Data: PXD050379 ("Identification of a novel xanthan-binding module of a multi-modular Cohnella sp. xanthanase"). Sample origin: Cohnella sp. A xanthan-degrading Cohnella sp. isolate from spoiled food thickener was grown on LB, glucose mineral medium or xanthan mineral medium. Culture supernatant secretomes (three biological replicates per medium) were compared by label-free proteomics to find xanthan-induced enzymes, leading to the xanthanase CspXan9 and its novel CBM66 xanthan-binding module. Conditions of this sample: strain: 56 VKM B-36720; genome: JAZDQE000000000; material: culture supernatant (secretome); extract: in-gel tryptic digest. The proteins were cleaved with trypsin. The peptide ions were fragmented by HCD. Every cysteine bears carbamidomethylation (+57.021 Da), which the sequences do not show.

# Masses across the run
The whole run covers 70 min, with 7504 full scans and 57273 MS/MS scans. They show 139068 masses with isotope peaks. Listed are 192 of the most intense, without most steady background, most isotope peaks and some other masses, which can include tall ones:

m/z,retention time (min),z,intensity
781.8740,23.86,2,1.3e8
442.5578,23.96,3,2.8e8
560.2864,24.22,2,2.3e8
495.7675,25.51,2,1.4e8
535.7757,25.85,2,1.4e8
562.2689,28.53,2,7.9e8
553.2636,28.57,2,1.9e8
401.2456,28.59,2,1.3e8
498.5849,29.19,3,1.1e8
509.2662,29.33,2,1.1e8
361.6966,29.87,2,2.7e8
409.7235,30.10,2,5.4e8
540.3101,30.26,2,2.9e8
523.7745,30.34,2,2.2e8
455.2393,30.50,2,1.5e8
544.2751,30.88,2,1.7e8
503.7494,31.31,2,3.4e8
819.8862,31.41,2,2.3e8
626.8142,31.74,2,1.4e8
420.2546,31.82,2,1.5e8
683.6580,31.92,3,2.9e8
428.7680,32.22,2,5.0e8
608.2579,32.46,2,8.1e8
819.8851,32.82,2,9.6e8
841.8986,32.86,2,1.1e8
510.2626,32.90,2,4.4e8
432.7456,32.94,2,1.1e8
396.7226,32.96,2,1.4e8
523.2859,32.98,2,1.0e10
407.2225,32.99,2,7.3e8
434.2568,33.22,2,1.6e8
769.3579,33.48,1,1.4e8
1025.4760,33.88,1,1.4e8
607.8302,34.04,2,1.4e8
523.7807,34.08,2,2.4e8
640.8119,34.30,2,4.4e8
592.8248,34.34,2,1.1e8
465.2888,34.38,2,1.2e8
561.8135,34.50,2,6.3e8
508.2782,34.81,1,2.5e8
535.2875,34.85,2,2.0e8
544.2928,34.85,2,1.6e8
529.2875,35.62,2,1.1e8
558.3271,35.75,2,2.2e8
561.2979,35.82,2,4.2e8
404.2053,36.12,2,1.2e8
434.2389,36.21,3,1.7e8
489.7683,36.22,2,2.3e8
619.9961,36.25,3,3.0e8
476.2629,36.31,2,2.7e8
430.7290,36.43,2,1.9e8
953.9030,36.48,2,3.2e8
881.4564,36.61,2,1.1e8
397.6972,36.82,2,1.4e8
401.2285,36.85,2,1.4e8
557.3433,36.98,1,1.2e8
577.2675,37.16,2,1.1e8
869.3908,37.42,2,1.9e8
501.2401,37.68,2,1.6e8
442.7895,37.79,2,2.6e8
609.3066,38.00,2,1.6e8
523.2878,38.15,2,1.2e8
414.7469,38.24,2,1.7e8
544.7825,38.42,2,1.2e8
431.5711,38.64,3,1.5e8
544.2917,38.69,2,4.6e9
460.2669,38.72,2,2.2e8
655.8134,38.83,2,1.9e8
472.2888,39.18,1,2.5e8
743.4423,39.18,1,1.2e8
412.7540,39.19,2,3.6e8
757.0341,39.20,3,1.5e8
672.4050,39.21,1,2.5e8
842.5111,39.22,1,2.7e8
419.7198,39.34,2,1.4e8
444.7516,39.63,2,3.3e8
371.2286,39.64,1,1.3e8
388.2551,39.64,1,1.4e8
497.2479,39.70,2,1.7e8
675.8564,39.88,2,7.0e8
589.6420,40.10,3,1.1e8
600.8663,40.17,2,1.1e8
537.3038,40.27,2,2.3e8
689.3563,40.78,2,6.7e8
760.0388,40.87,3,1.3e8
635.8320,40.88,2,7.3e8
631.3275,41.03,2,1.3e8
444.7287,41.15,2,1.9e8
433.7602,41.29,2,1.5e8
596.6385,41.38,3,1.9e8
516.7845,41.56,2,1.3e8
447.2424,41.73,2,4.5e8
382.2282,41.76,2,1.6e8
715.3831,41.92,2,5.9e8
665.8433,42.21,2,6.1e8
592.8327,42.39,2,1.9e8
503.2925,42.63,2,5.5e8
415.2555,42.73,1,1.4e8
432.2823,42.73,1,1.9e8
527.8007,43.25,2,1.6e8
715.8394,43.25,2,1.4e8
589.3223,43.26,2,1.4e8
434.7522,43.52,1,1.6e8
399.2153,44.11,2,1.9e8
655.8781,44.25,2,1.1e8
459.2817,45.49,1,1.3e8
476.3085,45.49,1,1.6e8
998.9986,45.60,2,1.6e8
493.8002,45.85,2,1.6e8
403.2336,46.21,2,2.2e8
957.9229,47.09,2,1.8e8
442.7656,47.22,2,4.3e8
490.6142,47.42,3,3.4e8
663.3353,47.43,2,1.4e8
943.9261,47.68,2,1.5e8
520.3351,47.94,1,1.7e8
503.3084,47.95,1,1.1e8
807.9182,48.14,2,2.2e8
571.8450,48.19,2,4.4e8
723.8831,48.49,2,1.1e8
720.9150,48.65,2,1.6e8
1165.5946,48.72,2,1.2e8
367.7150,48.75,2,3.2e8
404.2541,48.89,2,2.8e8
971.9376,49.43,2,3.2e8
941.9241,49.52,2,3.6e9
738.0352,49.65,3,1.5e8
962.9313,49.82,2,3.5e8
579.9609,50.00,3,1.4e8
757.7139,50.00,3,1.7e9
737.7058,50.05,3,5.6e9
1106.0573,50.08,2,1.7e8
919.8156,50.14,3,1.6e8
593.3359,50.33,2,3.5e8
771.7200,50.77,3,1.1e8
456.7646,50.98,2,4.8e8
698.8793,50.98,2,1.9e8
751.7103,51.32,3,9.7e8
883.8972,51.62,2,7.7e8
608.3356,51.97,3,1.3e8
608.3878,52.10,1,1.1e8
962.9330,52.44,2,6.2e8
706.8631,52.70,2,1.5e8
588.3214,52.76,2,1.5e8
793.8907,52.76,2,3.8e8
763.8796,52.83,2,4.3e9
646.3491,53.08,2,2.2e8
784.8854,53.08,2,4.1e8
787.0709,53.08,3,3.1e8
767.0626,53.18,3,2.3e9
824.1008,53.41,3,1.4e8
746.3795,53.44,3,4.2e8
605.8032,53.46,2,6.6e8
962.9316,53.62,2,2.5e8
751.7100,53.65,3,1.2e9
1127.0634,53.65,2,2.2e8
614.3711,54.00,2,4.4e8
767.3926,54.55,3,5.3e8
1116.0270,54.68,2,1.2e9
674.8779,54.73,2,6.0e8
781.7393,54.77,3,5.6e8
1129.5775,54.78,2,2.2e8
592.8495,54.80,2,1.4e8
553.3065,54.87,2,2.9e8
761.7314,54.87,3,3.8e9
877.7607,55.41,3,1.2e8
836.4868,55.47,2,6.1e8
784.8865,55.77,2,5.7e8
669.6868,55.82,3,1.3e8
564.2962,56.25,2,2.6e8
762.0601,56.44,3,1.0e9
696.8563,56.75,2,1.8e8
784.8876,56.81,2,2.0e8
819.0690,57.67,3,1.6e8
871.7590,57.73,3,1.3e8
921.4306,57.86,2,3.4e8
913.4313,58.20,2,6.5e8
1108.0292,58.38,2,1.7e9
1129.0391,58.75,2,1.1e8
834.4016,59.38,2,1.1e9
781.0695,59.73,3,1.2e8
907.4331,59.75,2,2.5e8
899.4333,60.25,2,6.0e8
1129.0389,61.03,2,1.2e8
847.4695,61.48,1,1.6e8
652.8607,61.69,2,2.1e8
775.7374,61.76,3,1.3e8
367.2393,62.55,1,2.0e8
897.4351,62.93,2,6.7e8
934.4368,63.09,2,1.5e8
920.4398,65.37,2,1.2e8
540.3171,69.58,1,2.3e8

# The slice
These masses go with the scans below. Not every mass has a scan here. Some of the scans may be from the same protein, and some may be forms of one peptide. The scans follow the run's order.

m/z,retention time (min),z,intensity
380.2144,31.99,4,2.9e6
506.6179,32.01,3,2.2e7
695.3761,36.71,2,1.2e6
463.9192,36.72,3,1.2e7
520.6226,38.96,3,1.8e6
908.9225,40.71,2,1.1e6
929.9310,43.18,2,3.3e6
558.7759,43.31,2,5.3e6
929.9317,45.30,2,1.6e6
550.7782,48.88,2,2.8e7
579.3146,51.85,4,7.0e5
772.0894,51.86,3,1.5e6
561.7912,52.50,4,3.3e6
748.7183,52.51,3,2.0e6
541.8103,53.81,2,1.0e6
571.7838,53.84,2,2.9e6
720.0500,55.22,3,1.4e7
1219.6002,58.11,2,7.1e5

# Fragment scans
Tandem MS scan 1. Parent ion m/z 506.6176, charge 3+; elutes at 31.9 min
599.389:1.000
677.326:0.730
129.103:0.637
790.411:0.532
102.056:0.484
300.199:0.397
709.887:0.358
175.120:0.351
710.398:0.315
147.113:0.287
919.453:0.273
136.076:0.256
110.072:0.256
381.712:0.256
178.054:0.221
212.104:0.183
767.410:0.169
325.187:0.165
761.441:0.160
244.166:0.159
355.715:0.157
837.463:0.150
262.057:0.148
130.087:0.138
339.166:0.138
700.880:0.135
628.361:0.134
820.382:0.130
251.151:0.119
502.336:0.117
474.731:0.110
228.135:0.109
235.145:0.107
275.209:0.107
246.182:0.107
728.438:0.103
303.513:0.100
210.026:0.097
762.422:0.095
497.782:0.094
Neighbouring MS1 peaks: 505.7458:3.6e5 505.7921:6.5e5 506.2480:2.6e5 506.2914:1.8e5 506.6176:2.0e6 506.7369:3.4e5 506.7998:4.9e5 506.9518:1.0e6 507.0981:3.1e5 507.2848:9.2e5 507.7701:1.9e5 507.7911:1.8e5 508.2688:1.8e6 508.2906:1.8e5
Top hit: VYREEIEPNLKK [confident, 99%]
From: Ketol-acid reductoisomerase (NADP(+)) (ilvC, A0ABT6TK08, Cohnella hashimotonis)
What each peak is:
599.389 y5
677.326 b5
129.103 y1-H2O
790.411 b6
102.056 Imm-E
300.199 y5^2+
709.887 y11^2+
147.113 y1
919.453 b7
136.076 Imm-Y
212.104 internal PN
325.187 internal PNL
355.715 y6-H2O^2+
130.087 y1-NH3
339.166 b5^2+
700.880 y11-H2O^2+
628.361 y10^2+
502.336 y4
228.135 internal NL
235.145 a2
275.209 y2
728.438 y6

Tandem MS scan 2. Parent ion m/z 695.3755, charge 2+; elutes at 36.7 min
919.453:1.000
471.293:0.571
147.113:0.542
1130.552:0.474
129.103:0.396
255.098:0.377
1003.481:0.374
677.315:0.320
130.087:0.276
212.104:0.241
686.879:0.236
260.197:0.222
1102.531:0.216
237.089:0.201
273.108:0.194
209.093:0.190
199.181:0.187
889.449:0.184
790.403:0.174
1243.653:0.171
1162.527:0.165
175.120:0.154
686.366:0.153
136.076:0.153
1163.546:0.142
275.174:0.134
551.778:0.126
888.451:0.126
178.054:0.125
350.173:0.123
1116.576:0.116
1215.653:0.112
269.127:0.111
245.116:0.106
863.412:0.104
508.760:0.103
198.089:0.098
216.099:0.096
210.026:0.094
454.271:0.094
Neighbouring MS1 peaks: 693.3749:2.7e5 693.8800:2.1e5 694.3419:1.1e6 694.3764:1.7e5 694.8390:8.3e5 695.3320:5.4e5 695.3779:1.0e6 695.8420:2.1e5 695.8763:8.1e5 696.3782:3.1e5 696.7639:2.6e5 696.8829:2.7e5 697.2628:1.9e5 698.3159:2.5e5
Compared with scan 1, the neutral mass is about 128.09 Da lighter. The peaks in common include scan 1's b6, b7 and y1. Shifted by that mass: that scan's y5 to 471.293 (y4 here).
Top hit: VYREEIEPNLK [confident, 99%]
From: Ketol-acid reductoisomerase (NADP(+)) (ilvC, A0ABT6TK08, Cohnella hashimotonis)
What each peak is:
919.453 b7
471.293 y4
147.113 y1
1130.552 b9
129.103 y1-H2O
130.087 y1-NH3
212.104 internal PN
260.197 y2
790.403 b6
686.366 parent-H2O^2+
136.076 Imm-Y
508.760 b8^2+
454.271 y4-NH3

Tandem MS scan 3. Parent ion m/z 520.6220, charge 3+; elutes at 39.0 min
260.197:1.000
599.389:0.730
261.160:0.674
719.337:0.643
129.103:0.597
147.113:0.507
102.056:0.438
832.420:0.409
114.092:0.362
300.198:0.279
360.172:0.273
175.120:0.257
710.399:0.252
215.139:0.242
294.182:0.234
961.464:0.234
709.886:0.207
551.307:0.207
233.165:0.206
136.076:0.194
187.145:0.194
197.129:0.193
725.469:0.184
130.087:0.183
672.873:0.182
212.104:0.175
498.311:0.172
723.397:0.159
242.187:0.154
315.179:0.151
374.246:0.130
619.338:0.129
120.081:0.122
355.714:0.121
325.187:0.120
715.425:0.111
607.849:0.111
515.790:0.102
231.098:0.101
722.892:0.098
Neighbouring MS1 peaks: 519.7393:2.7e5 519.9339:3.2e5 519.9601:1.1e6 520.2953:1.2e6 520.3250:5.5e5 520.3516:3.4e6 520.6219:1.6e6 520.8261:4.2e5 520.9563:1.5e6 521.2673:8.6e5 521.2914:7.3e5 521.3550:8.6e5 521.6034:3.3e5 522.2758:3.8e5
Top hit: (ac)-VYREEIEPNLKK [unlikely, 30%]
From: Ketol-acid reductoisomerase (NADP(+)) (ilvC, A0ABT6TK08, Cohnella hashimotonis), if the peptide is right
What each peak is:
599.389 y5
719.337 b5
129.103 y1-H2O
147.113 y1
102.056 Imm-E
832.420 b6
114.092 a1
300.198 y5^2+
360.172 b5^2+
961.464 b7
709.886 y11^2+
136.076 Imm-Y
130.087 y1-NH3
355.714 y6-H2O^2+
325.187 internal PNL

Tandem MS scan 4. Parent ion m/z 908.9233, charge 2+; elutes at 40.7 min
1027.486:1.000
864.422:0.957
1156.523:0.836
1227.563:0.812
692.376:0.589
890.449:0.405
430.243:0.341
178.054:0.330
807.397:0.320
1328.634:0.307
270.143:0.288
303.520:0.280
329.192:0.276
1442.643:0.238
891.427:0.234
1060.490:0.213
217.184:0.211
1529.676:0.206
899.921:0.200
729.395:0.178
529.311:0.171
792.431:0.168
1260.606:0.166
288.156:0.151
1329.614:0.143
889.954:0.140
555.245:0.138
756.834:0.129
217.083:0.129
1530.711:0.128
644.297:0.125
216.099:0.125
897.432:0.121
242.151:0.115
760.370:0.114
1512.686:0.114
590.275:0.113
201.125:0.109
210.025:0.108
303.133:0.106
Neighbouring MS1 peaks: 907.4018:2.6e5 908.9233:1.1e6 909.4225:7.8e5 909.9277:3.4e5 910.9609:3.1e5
Top hit: SSISNTAEYGDYVTGPR [confident, 99%]
From: Ketol-acid reductoisomerase (NADP(+)) (ilvC, A0ABT6TK08, Cohnella hashimotonis)
What each peak is:
1027.486 y9
864.422 y8
1156.523 y10
1227.563 y11
692.376 y6
430.243 y4
807.397 y7
1328.634 y12
270.143 b3-H2O
329.192 y3
1442.643 y13
1529.676 y14
899.921 parent-H2O^2+
529.311 y5
288.156 b3
756.834 y14-NH3^2+
644.297 b7-NH3
216.099 internal NT
1512.686 y14-NH3
590.275 b6
201.125 internal SI

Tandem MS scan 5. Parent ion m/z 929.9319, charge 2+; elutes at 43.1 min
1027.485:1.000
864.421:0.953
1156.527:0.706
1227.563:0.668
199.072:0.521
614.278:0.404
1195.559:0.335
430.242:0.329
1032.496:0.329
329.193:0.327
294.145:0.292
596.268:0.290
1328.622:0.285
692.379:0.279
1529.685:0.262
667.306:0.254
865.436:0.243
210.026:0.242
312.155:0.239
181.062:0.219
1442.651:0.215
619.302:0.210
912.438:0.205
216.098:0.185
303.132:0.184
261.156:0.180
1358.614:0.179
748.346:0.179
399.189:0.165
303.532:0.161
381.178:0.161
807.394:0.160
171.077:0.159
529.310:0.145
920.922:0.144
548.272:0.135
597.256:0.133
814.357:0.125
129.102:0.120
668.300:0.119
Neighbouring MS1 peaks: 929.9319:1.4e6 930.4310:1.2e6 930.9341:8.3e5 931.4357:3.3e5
Compared with scan 4, this peptide measures about 42.02 Da heavier. Shared peaks include that scan's y7, y8, y9, y10, y11, y12, y13 and y14.
Top hit: (ac)-SSISNTAEYGDYVTGPR [probable, 85%]
From: Ketol-acid reductoisomerase (NADP(+)) (ilvC, A0ABT6TK08, Cohnella hashimotonis)
What each peak is:
1027.485 y9
864.421 y8
1156.527 y10
1227.563 y11
199.072 b2-H2O
614.278 y11^2+
430.242 y4
329.193 y3
1328.622 y12
692.379 y6
1529.685 y14
312.155 b3-H2O
1442.651 y13
216.098 internal NT
303.132 internal SNT
399.189 b4-H2O
807.394 y7
529.310 y5
920.922 parent-H2O^2+
814.357 b8-H2O

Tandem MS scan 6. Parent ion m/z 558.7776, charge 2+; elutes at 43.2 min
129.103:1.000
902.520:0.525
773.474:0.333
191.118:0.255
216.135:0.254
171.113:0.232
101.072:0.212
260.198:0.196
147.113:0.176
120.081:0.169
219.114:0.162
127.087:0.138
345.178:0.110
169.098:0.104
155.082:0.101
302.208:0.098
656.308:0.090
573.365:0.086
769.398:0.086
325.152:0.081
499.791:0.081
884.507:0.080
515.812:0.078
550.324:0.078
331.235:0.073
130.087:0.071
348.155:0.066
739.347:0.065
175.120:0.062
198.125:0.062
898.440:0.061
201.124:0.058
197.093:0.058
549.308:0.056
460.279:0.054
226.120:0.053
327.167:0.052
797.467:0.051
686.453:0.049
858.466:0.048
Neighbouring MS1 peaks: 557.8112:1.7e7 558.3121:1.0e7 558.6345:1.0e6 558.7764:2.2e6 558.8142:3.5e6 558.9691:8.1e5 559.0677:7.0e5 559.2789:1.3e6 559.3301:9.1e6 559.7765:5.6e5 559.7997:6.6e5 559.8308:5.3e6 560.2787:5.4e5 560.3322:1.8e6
Top hit: AFEIGM(ox)AYAK [probable, 90%]
From: Ketol-acid reductoisomerase (NADP(+)) (ilvC, A0ABT6TK08, Cohnella hashimotonis)
What each peak is:
129.103 y1-H2O
191.118 a2
147.113 y1
120.081 Imm-F
219.114 b2
656.308 y6
769.398 y7
130.087 y1-NH3
348.155 b3
898.440 y8
201.124 y2-NH3

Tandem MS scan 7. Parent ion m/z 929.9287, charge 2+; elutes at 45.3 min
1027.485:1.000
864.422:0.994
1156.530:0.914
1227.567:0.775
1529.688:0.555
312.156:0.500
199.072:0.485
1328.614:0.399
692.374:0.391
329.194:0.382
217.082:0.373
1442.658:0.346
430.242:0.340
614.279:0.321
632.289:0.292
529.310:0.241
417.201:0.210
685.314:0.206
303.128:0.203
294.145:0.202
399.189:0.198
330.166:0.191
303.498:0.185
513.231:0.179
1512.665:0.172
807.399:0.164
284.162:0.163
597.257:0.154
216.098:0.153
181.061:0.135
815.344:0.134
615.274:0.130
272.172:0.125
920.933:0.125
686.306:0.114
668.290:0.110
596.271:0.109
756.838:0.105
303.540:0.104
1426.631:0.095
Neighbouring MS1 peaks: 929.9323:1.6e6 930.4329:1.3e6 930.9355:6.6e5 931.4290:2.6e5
The same precursor as scan 5, but 2 min later. Recurring here: scan 5's y7, y8, y9, y10, y11, y12, y13 and y14.
Top hit: (ac)-SSISNTAEYGDYVTGPR [probable, 85%]
From: Ketol-acid reductoisomerase (NADP(+)) (ilvC, A0ABT6TK08, Cohnella hashimotonis)
What each peak is:
1027.485 y9
864.422 y8
1156.530 y10
1227.567 y11
1529.688 y14
312.156 b3-H2O
199.072 b2-H2O
1328.614 y12
692.374 y6
329.194 y3
217.082 b2
1442.658 y13
430.242 y4
632.289 b6
529.310 y5
417.201 b4
685.314 b7-H2O
303.128 internal SNT
399.189 b4-H2O
330.166 b3
513.231 b5-H2O
1512.665 b14-H2O
807.399 y7
216.098 internal NT
815.344 b8-NH3
272.172 y2
686.306 b7-NH3
756.838 y14-NH3^2+

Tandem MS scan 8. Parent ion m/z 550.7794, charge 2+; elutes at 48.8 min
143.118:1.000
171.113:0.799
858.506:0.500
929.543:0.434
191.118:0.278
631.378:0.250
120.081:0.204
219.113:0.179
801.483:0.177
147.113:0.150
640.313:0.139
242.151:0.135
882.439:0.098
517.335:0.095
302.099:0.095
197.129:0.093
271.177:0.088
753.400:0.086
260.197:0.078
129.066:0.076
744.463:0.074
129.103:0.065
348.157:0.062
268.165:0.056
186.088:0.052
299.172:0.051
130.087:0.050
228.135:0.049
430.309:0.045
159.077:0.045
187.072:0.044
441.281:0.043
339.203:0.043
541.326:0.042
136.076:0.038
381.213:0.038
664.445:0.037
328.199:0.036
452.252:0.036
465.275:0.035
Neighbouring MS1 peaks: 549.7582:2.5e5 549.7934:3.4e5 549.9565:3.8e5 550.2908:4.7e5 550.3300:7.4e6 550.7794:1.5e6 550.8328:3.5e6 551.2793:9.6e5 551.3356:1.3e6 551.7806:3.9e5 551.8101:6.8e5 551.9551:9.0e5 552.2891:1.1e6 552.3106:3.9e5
Against scan 6, the neutral mass is about 16.00 Da lighter. Shared peaks include scan 6's b2, b3 and y1. Moved by the same mass: that scan's y6 to 640.313, y7 to 753.400, y8 to 882.439.
Top hit: AFEIGMAYAK [confident, 99%]
From: Ketol-acid reductoisomerase (NADP(+)) (ilvC, A0ABT6TK08, Cohnella hashimotonis)
What each peak is:
191.118 a2
120.081 Imm-F
219.113 b2
147.113 y1
640.313 y6
882.439 y8
753.400 y7
129.103 y1-H2O
348.157 b3
130.087 y1-NH3
136.076 Imm-Y
381.213 y3
452.252 y4
Looks chimeric with: GLAGGLNSGLLK/2 at m/z 550.33, with b2 171.113, b3 242.151, y2 260.197, b4 299.172, y5 517.335, y6 631.378, y7 744.463, y8 801.483, y9 858.506, y10 929.543

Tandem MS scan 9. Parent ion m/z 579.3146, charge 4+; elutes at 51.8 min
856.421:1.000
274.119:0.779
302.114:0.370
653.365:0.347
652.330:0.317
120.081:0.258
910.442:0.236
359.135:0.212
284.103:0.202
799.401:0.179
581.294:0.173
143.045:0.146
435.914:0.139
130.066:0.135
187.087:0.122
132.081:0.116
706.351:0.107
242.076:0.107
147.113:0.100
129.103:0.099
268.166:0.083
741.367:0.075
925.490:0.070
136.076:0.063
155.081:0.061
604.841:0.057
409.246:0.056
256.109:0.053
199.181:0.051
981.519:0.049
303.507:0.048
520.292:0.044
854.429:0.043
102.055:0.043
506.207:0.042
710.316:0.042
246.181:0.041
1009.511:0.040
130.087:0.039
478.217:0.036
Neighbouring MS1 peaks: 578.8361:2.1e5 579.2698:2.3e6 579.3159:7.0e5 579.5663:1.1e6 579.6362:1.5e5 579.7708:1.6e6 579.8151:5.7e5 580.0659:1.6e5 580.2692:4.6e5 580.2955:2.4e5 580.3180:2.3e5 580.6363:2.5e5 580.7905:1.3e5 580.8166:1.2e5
Top hit: RTYVEGFGVPGLIAIHQNGTGK [probable, 90%]
From: Ketol-acid reductoisomerase (NADP(+)) (ilvC, A0ABT6TK08, Cohnella hashimotonis)
What each peak is:
653.365 y13^2+
120.081 Imm-F
910.442 b8
435.914 y13^3+
706.351 b6
147.113 y1
129.103 y1-H2O
268.166 internal PGL
741.367 y7
925.490 y9
136.076 Imm-Y
604.841 y12^2+
981.519 a9
520.292 b4
102.055 Imm-E
1009.511 b9
130.087 y1-NH3

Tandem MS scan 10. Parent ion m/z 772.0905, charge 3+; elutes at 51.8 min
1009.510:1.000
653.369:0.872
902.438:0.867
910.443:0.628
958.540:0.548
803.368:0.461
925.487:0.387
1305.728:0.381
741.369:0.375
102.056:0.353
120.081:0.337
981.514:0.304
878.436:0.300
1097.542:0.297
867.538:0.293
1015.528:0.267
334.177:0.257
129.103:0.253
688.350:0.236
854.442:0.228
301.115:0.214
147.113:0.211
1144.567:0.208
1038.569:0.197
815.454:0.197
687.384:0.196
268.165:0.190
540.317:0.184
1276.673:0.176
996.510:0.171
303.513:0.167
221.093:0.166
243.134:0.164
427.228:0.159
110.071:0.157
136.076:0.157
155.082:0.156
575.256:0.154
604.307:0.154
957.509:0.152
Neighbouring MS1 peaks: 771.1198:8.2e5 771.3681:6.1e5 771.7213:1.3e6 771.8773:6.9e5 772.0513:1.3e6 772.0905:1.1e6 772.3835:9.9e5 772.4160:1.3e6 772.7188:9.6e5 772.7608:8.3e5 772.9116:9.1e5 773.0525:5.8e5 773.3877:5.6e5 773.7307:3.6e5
The same neutral mass as scan 9, in a different charge state and at about the same time. The peaks in common include scan 9's b8, b9, y1, y7, y9 and y13^2+.
Top hit: RTYVEGFGVPGLIAIHQNGTGK [probable, 90%]
From: Ketol-acid reductoisomerase (NADP(+)) (ilvC, A0ABT6TK08, Cohnella hashimotonis)
What each peak is:
1009.510 b9
653.369 y13^2+
910.443 b8
925.487 y9
1305.728 y13
741.369 y7
102.056 Imm-E
120.081 Imm-F
981.514 a9
129.103 y1-H2O
854.442 y8
147.113 y1
1038.569 y10
268.165 internal PGL
1276.673 b12
110.071 Imm-H
136.076 Imm-Y
155.082 internal PG
604.307 y6

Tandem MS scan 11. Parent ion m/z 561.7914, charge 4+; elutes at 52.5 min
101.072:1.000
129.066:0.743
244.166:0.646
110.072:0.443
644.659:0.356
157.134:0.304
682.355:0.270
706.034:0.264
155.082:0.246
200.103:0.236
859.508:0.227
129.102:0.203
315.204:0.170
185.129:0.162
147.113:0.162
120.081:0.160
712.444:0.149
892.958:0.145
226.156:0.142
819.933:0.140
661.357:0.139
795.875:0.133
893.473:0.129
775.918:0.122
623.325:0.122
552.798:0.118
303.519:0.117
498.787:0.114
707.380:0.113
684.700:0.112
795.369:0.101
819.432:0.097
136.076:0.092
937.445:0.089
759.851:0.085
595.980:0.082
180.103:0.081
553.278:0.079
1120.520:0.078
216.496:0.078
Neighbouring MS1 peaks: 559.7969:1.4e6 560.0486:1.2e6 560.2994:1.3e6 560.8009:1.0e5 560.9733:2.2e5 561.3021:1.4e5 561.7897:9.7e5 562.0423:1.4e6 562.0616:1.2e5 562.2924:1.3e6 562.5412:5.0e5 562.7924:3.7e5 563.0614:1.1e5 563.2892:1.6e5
Top hit: GAALM(ox)FSHGFNVHFGQIVAPK [confident, 99%]
From: Ketol-acid reductoisomerase (NADP(+)) (ilvC, A0ABT6TK08, Cohnella hashimotonis)
What each peak is:
101.072 a2
129.066 b2
244.166 y2
110.072 Imm-H
644.659 y17^3+
157.134 internal AL-CO
682.355 y18^3+
706.034 y19^3+
200.103 b3
859.508 y8
129.102 y1-H2O
315.204 y3
185.129 internal AL
147.113 y1
120.081 Imm-F
712.444 y7
226.156 y2-H2O
819.933 y15^2+ M+1
795.875 b15^2+ M+1
775.918 y14^2+
498.787 y9^2+
795.369 b15^2+
819.432 y15^2+

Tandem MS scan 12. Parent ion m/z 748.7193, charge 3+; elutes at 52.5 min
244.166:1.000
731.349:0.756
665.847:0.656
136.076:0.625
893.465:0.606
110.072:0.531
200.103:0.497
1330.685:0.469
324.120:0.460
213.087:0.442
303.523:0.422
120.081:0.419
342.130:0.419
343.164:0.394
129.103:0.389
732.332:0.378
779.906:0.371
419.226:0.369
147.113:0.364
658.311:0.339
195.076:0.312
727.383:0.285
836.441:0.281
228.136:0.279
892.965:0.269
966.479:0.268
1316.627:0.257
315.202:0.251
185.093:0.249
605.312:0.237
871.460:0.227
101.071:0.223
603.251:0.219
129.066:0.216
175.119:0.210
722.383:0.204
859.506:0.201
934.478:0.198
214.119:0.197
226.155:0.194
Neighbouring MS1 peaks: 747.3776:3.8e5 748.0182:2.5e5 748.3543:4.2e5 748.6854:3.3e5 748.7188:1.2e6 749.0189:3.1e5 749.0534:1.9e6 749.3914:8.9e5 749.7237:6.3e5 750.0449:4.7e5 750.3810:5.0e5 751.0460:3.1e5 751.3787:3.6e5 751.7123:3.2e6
Same neutral mass as scan 11, in a different charge state and at about the same time. Shared peaks include scan 11's b2, b3, y1, y2, y3 and y8.
Top hit: GAALM(ox)FSHGFNVHFGQIVAPK [probable, 90%]
From: Ketol-acid reductoisomerase (NADP(+)) (ilvC, A0ABT6TK08, Cohnella hashimotonis)
What each peak is:
244.166 y2
110.072 Imm-H
200.103 b3
120.081 Imm-F
129.103 y1-H2O
147.113 y1
727.383 parent-CH4SO^3+
892.965 y16^2+
966.479 y17^2+
315.202 y3
101.071 a2
129.066 b2
859.506 y8
934.478 y17-CH4SO^2+
226.155 y2-H2O

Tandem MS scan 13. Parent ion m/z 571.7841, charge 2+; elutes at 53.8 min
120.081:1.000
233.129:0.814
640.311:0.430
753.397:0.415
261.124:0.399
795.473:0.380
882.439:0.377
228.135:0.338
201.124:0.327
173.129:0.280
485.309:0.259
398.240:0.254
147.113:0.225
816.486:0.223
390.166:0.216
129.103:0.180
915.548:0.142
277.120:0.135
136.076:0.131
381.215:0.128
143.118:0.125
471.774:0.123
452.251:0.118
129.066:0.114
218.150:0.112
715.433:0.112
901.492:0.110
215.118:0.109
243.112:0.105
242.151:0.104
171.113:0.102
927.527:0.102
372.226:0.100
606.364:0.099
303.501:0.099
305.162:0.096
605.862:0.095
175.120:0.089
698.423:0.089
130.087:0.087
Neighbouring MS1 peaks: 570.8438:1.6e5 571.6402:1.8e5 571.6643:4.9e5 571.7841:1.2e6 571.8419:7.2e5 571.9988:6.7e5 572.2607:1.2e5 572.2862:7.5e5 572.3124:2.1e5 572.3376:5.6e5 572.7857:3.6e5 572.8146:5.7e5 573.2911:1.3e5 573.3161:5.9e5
Relative to scan 8, the neutral mass is about 42.01 Da heavier. Shared peaks include scan 8's y1, y3, y4, y6, y7 and y8. Shifted by that mass: that scan's b2 to 261.124, b3 to 390.166.
Top hit: (ac)-AFEIGMAYAK [likely, 80%]
From: Ketol-acid reductoisomerase (NADP(+)) (ilvC, A0ABT6TK08, Cohnella hashimotonis), if the peptide is right
What each peak is:
120.081 Imm-F
233.129 a2
640.311 y6
753.397 y7
261.124 b2
882.439 y8
201.124 y2-NH3
147.113 y1
390.166 b3
129.103 y1-H2O
277.120 internal FE
136.076 Imm-Y
381.215 y3
143.118 internal IG-CO
452.251 y4
218.150 y2
243.112 b2-H2O
171.113 internal IG
130.087 y1-NH3

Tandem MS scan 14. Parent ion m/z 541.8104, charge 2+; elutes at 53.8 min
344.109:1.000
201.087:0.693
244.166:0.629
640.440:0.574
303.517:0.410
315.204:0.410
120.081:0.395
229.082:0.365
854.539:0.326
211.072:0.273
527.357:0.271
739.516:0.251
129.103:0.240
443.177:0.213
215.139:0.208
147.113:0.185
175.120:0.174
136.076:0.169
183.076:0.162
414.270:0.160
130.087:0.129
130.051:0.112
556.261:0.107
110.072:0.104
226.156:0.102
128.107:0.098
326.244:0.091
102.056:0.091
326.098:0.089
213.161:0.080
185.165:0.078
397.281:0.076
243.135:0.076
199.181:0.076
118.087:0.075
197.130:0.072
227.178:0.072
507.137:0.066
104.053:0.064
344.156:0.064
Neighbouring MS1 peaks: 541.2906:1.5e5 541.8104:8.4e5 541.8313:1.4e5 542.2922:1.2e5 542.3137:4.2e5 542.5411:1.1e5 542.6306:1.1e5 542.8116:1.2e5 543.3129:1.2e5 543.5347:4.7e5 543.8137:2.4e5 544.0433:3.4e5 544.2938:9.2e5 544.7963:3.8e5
Top hit: (ac)-DADVLLVAPK [likely, 75%]
From: Ketol-acid reductoisomerase (NADP(+)) (ilvC, A0ABT6TK08, Cohnella hashimotonis), if the peptide is right
What each peak is:
344.109 b3
201.087 a2
244.166 y2
640.440 y6
315.204 y3
229.082 b2
854.539 y8
211.072 b2-H2O
527.357 y5
739.516 y7
129.103 y1-H2O
443.177 b4
147.113 y1
414.270 y4
130.087 y1-NH3
130.051 a1
556.261 b5
226.156 y2-H2O
326.244 internal VLL
326.098 b3-H2O
213.161 internal VL
185.165 internal VL-CO
397.281 internal LLVA
199.181 internal LL-CO
227.178 internal LL

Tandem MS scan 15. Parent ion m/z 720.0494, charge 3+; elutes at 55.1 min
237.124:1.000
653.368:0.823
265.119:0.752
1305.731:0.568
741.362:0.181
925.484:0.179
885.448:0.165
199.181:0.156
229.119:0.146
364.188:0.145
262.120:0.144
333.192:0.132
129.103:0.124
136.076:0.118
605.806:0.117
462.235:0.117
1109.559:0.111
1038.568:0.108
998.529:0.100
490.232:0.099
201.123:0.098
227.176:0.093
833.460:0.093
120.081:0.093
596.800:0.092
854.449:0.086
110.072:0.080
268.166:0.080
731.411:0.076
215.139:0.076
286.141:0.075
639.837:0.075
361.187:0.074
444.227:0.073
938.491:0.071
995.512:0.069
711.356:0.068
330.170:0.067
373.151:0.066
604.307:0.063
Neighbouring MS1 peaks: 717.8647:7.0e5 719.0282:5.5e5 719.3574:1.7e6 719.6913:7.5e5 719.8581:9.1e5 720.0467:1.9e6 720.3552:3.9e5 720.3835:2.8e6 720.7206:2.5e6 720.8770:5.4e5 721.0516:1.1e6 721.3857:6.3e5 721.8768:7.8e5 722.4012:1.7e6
Relative to scan 9, this peptide measures about 156.10 Da lighter. Recurring here: that scan's y7, y9 and y13^2+. Moved by the same mass: that scan's b4 to 364.188 (b3 here).
Top hit: TYVEGFGVPGLIAIHQNGTGK [confident, 99%]
From: Ketol-acid reductoisomerase (NADP(+)) (ilvC, A0ABT6TK08, Cohnella hashimotonis)
What each peak is:
237.124 a2
653.368 y13^2+
265.119 b2
1305.731 y13
741.362 y7
925.484 y9
199.181 internal LI-CO
229.119 internal VE
364.188 b3
262.120 internal GFG
129.103 y1-H2O
136.076 Imm-Y
1038.568 y10
201.123 internal VE-CO
227.176 internal LI
833.460 y17^2+
120.081 Imm-F
854.449 y8
110.072 Imm-H
268.166 internal PGL
731.411 y15^2+
286.141 internal VEG
361.187 internal GFGV
604.307 y6

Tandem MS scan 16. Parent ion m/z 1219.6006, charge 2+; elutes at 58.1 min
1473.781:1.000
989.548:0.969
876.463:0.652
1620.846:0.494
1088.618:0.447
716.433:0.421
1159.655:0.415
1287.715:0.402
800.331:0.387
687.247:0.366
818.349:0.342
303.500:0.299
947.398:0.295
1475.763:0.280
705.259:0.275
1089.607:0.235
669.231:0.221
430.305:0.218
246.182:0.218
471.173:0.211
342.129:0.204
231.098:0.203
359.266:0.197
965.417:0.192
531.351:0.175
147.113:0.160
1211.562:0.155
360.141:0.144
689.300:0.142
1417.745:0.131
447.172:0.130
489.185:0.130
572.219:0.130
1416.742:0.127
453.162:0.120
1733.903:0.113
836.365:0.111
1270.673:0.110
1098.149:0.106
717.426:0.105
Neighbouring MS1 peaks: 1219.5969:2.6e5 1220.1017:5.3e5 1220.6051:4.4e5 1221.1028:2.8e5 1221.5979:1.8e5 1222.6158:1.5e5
Top hit: EETETDLFGEQAVLCGGATALVK [confident, 99%]
From: Ketol-acid reductoisomerase (NADP(+)) (ilvC, A0ABT6TK08, Cohnella hashimotonis)
What each peak is:
1473.781 y15
989.548 y10
876.463 y9
1620.846 y16
1088.618 y11
716.433 y8
1159.655 y12
1287.715 y13
800.331 b7-H2O
687.247 b6-H2O
818.349 b7
947.398 b8-H2O
705.259 b6
430.305 y4
246.182 y2
471.173 b4-H2O
342.129 b3-H2O
231.098 a2
359.266 y3
965.417 b8
531.351 y5
147.113 y1
360.141 b3
447.172 internal TETD
489.185 b4
572.219 b5-H2O

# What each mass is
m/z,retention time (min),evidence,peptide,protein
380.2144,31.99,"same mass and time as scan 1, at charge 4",VYREEIEPNLKK,ilvC
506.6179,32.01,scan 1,VYREEIEPNLKK,ilvC
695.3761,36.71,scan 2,VYREEIEPNLK,ilvC
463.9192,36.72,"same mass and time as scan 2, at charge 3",VYREEIEPNLK,ilvC
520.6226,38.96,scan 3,(ac)-VYREEIEPNLKK (only a guess),"ilvC, if the peptide is right"
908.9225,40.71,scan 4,SSISNTAEYGDYVTGPR,ilvC
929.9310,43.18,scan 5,(ac)-SSISNTAEYGDYVTGPR,ilvC
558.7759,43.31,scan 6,AFEIGM(ox)AYAK,ilvC
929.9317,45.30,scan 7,(ac)-SSISNTAEYGDYVTGPR,ilvC
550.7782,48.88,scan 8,AFEIGMAYAK,ilvC
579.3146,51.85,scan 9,RTYVEGFGVPGLIAIHQNGTGK,ilvC
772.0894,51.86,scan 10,RTYVEGFGVPGLIAIHQNGTGK,ilvC
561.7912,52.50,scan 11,GAALM(ox)FSHGFNVHFGQIVAPK,ilvC
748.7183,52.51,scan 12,GAALM(ox)FSHGFNVHFGQIVAPK,ilvC
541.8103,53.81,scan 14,(ac)-DADVLLVAPK (uncertain),"ilvC, if the peptide is right"
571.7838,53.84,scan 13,(ac)-AFEIGMAYAK (uncertain),"ilvC, if the peptide is right"
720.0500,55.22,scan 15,TYVEGFGVPGLIAIHQNGTGK,ilvC
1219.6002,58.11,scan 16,EETETDLFGEQAVLCGGATALVK,ilvC

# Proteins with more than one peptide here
- Scans 1, 2, 4, 5, 6, 7, 8, 9, 10, 11, 12, 15 and 16: 8 peptides of Ketol-acid reductoisomerase (NADP(+)) (ilvC, A0ABT6TK08, Cohnella hashimotonis). These scans cover residues 89-121, 139-170, 186-208 and 249-265 of its 330 residues. Scans 3, 13 and 14 may belong here too.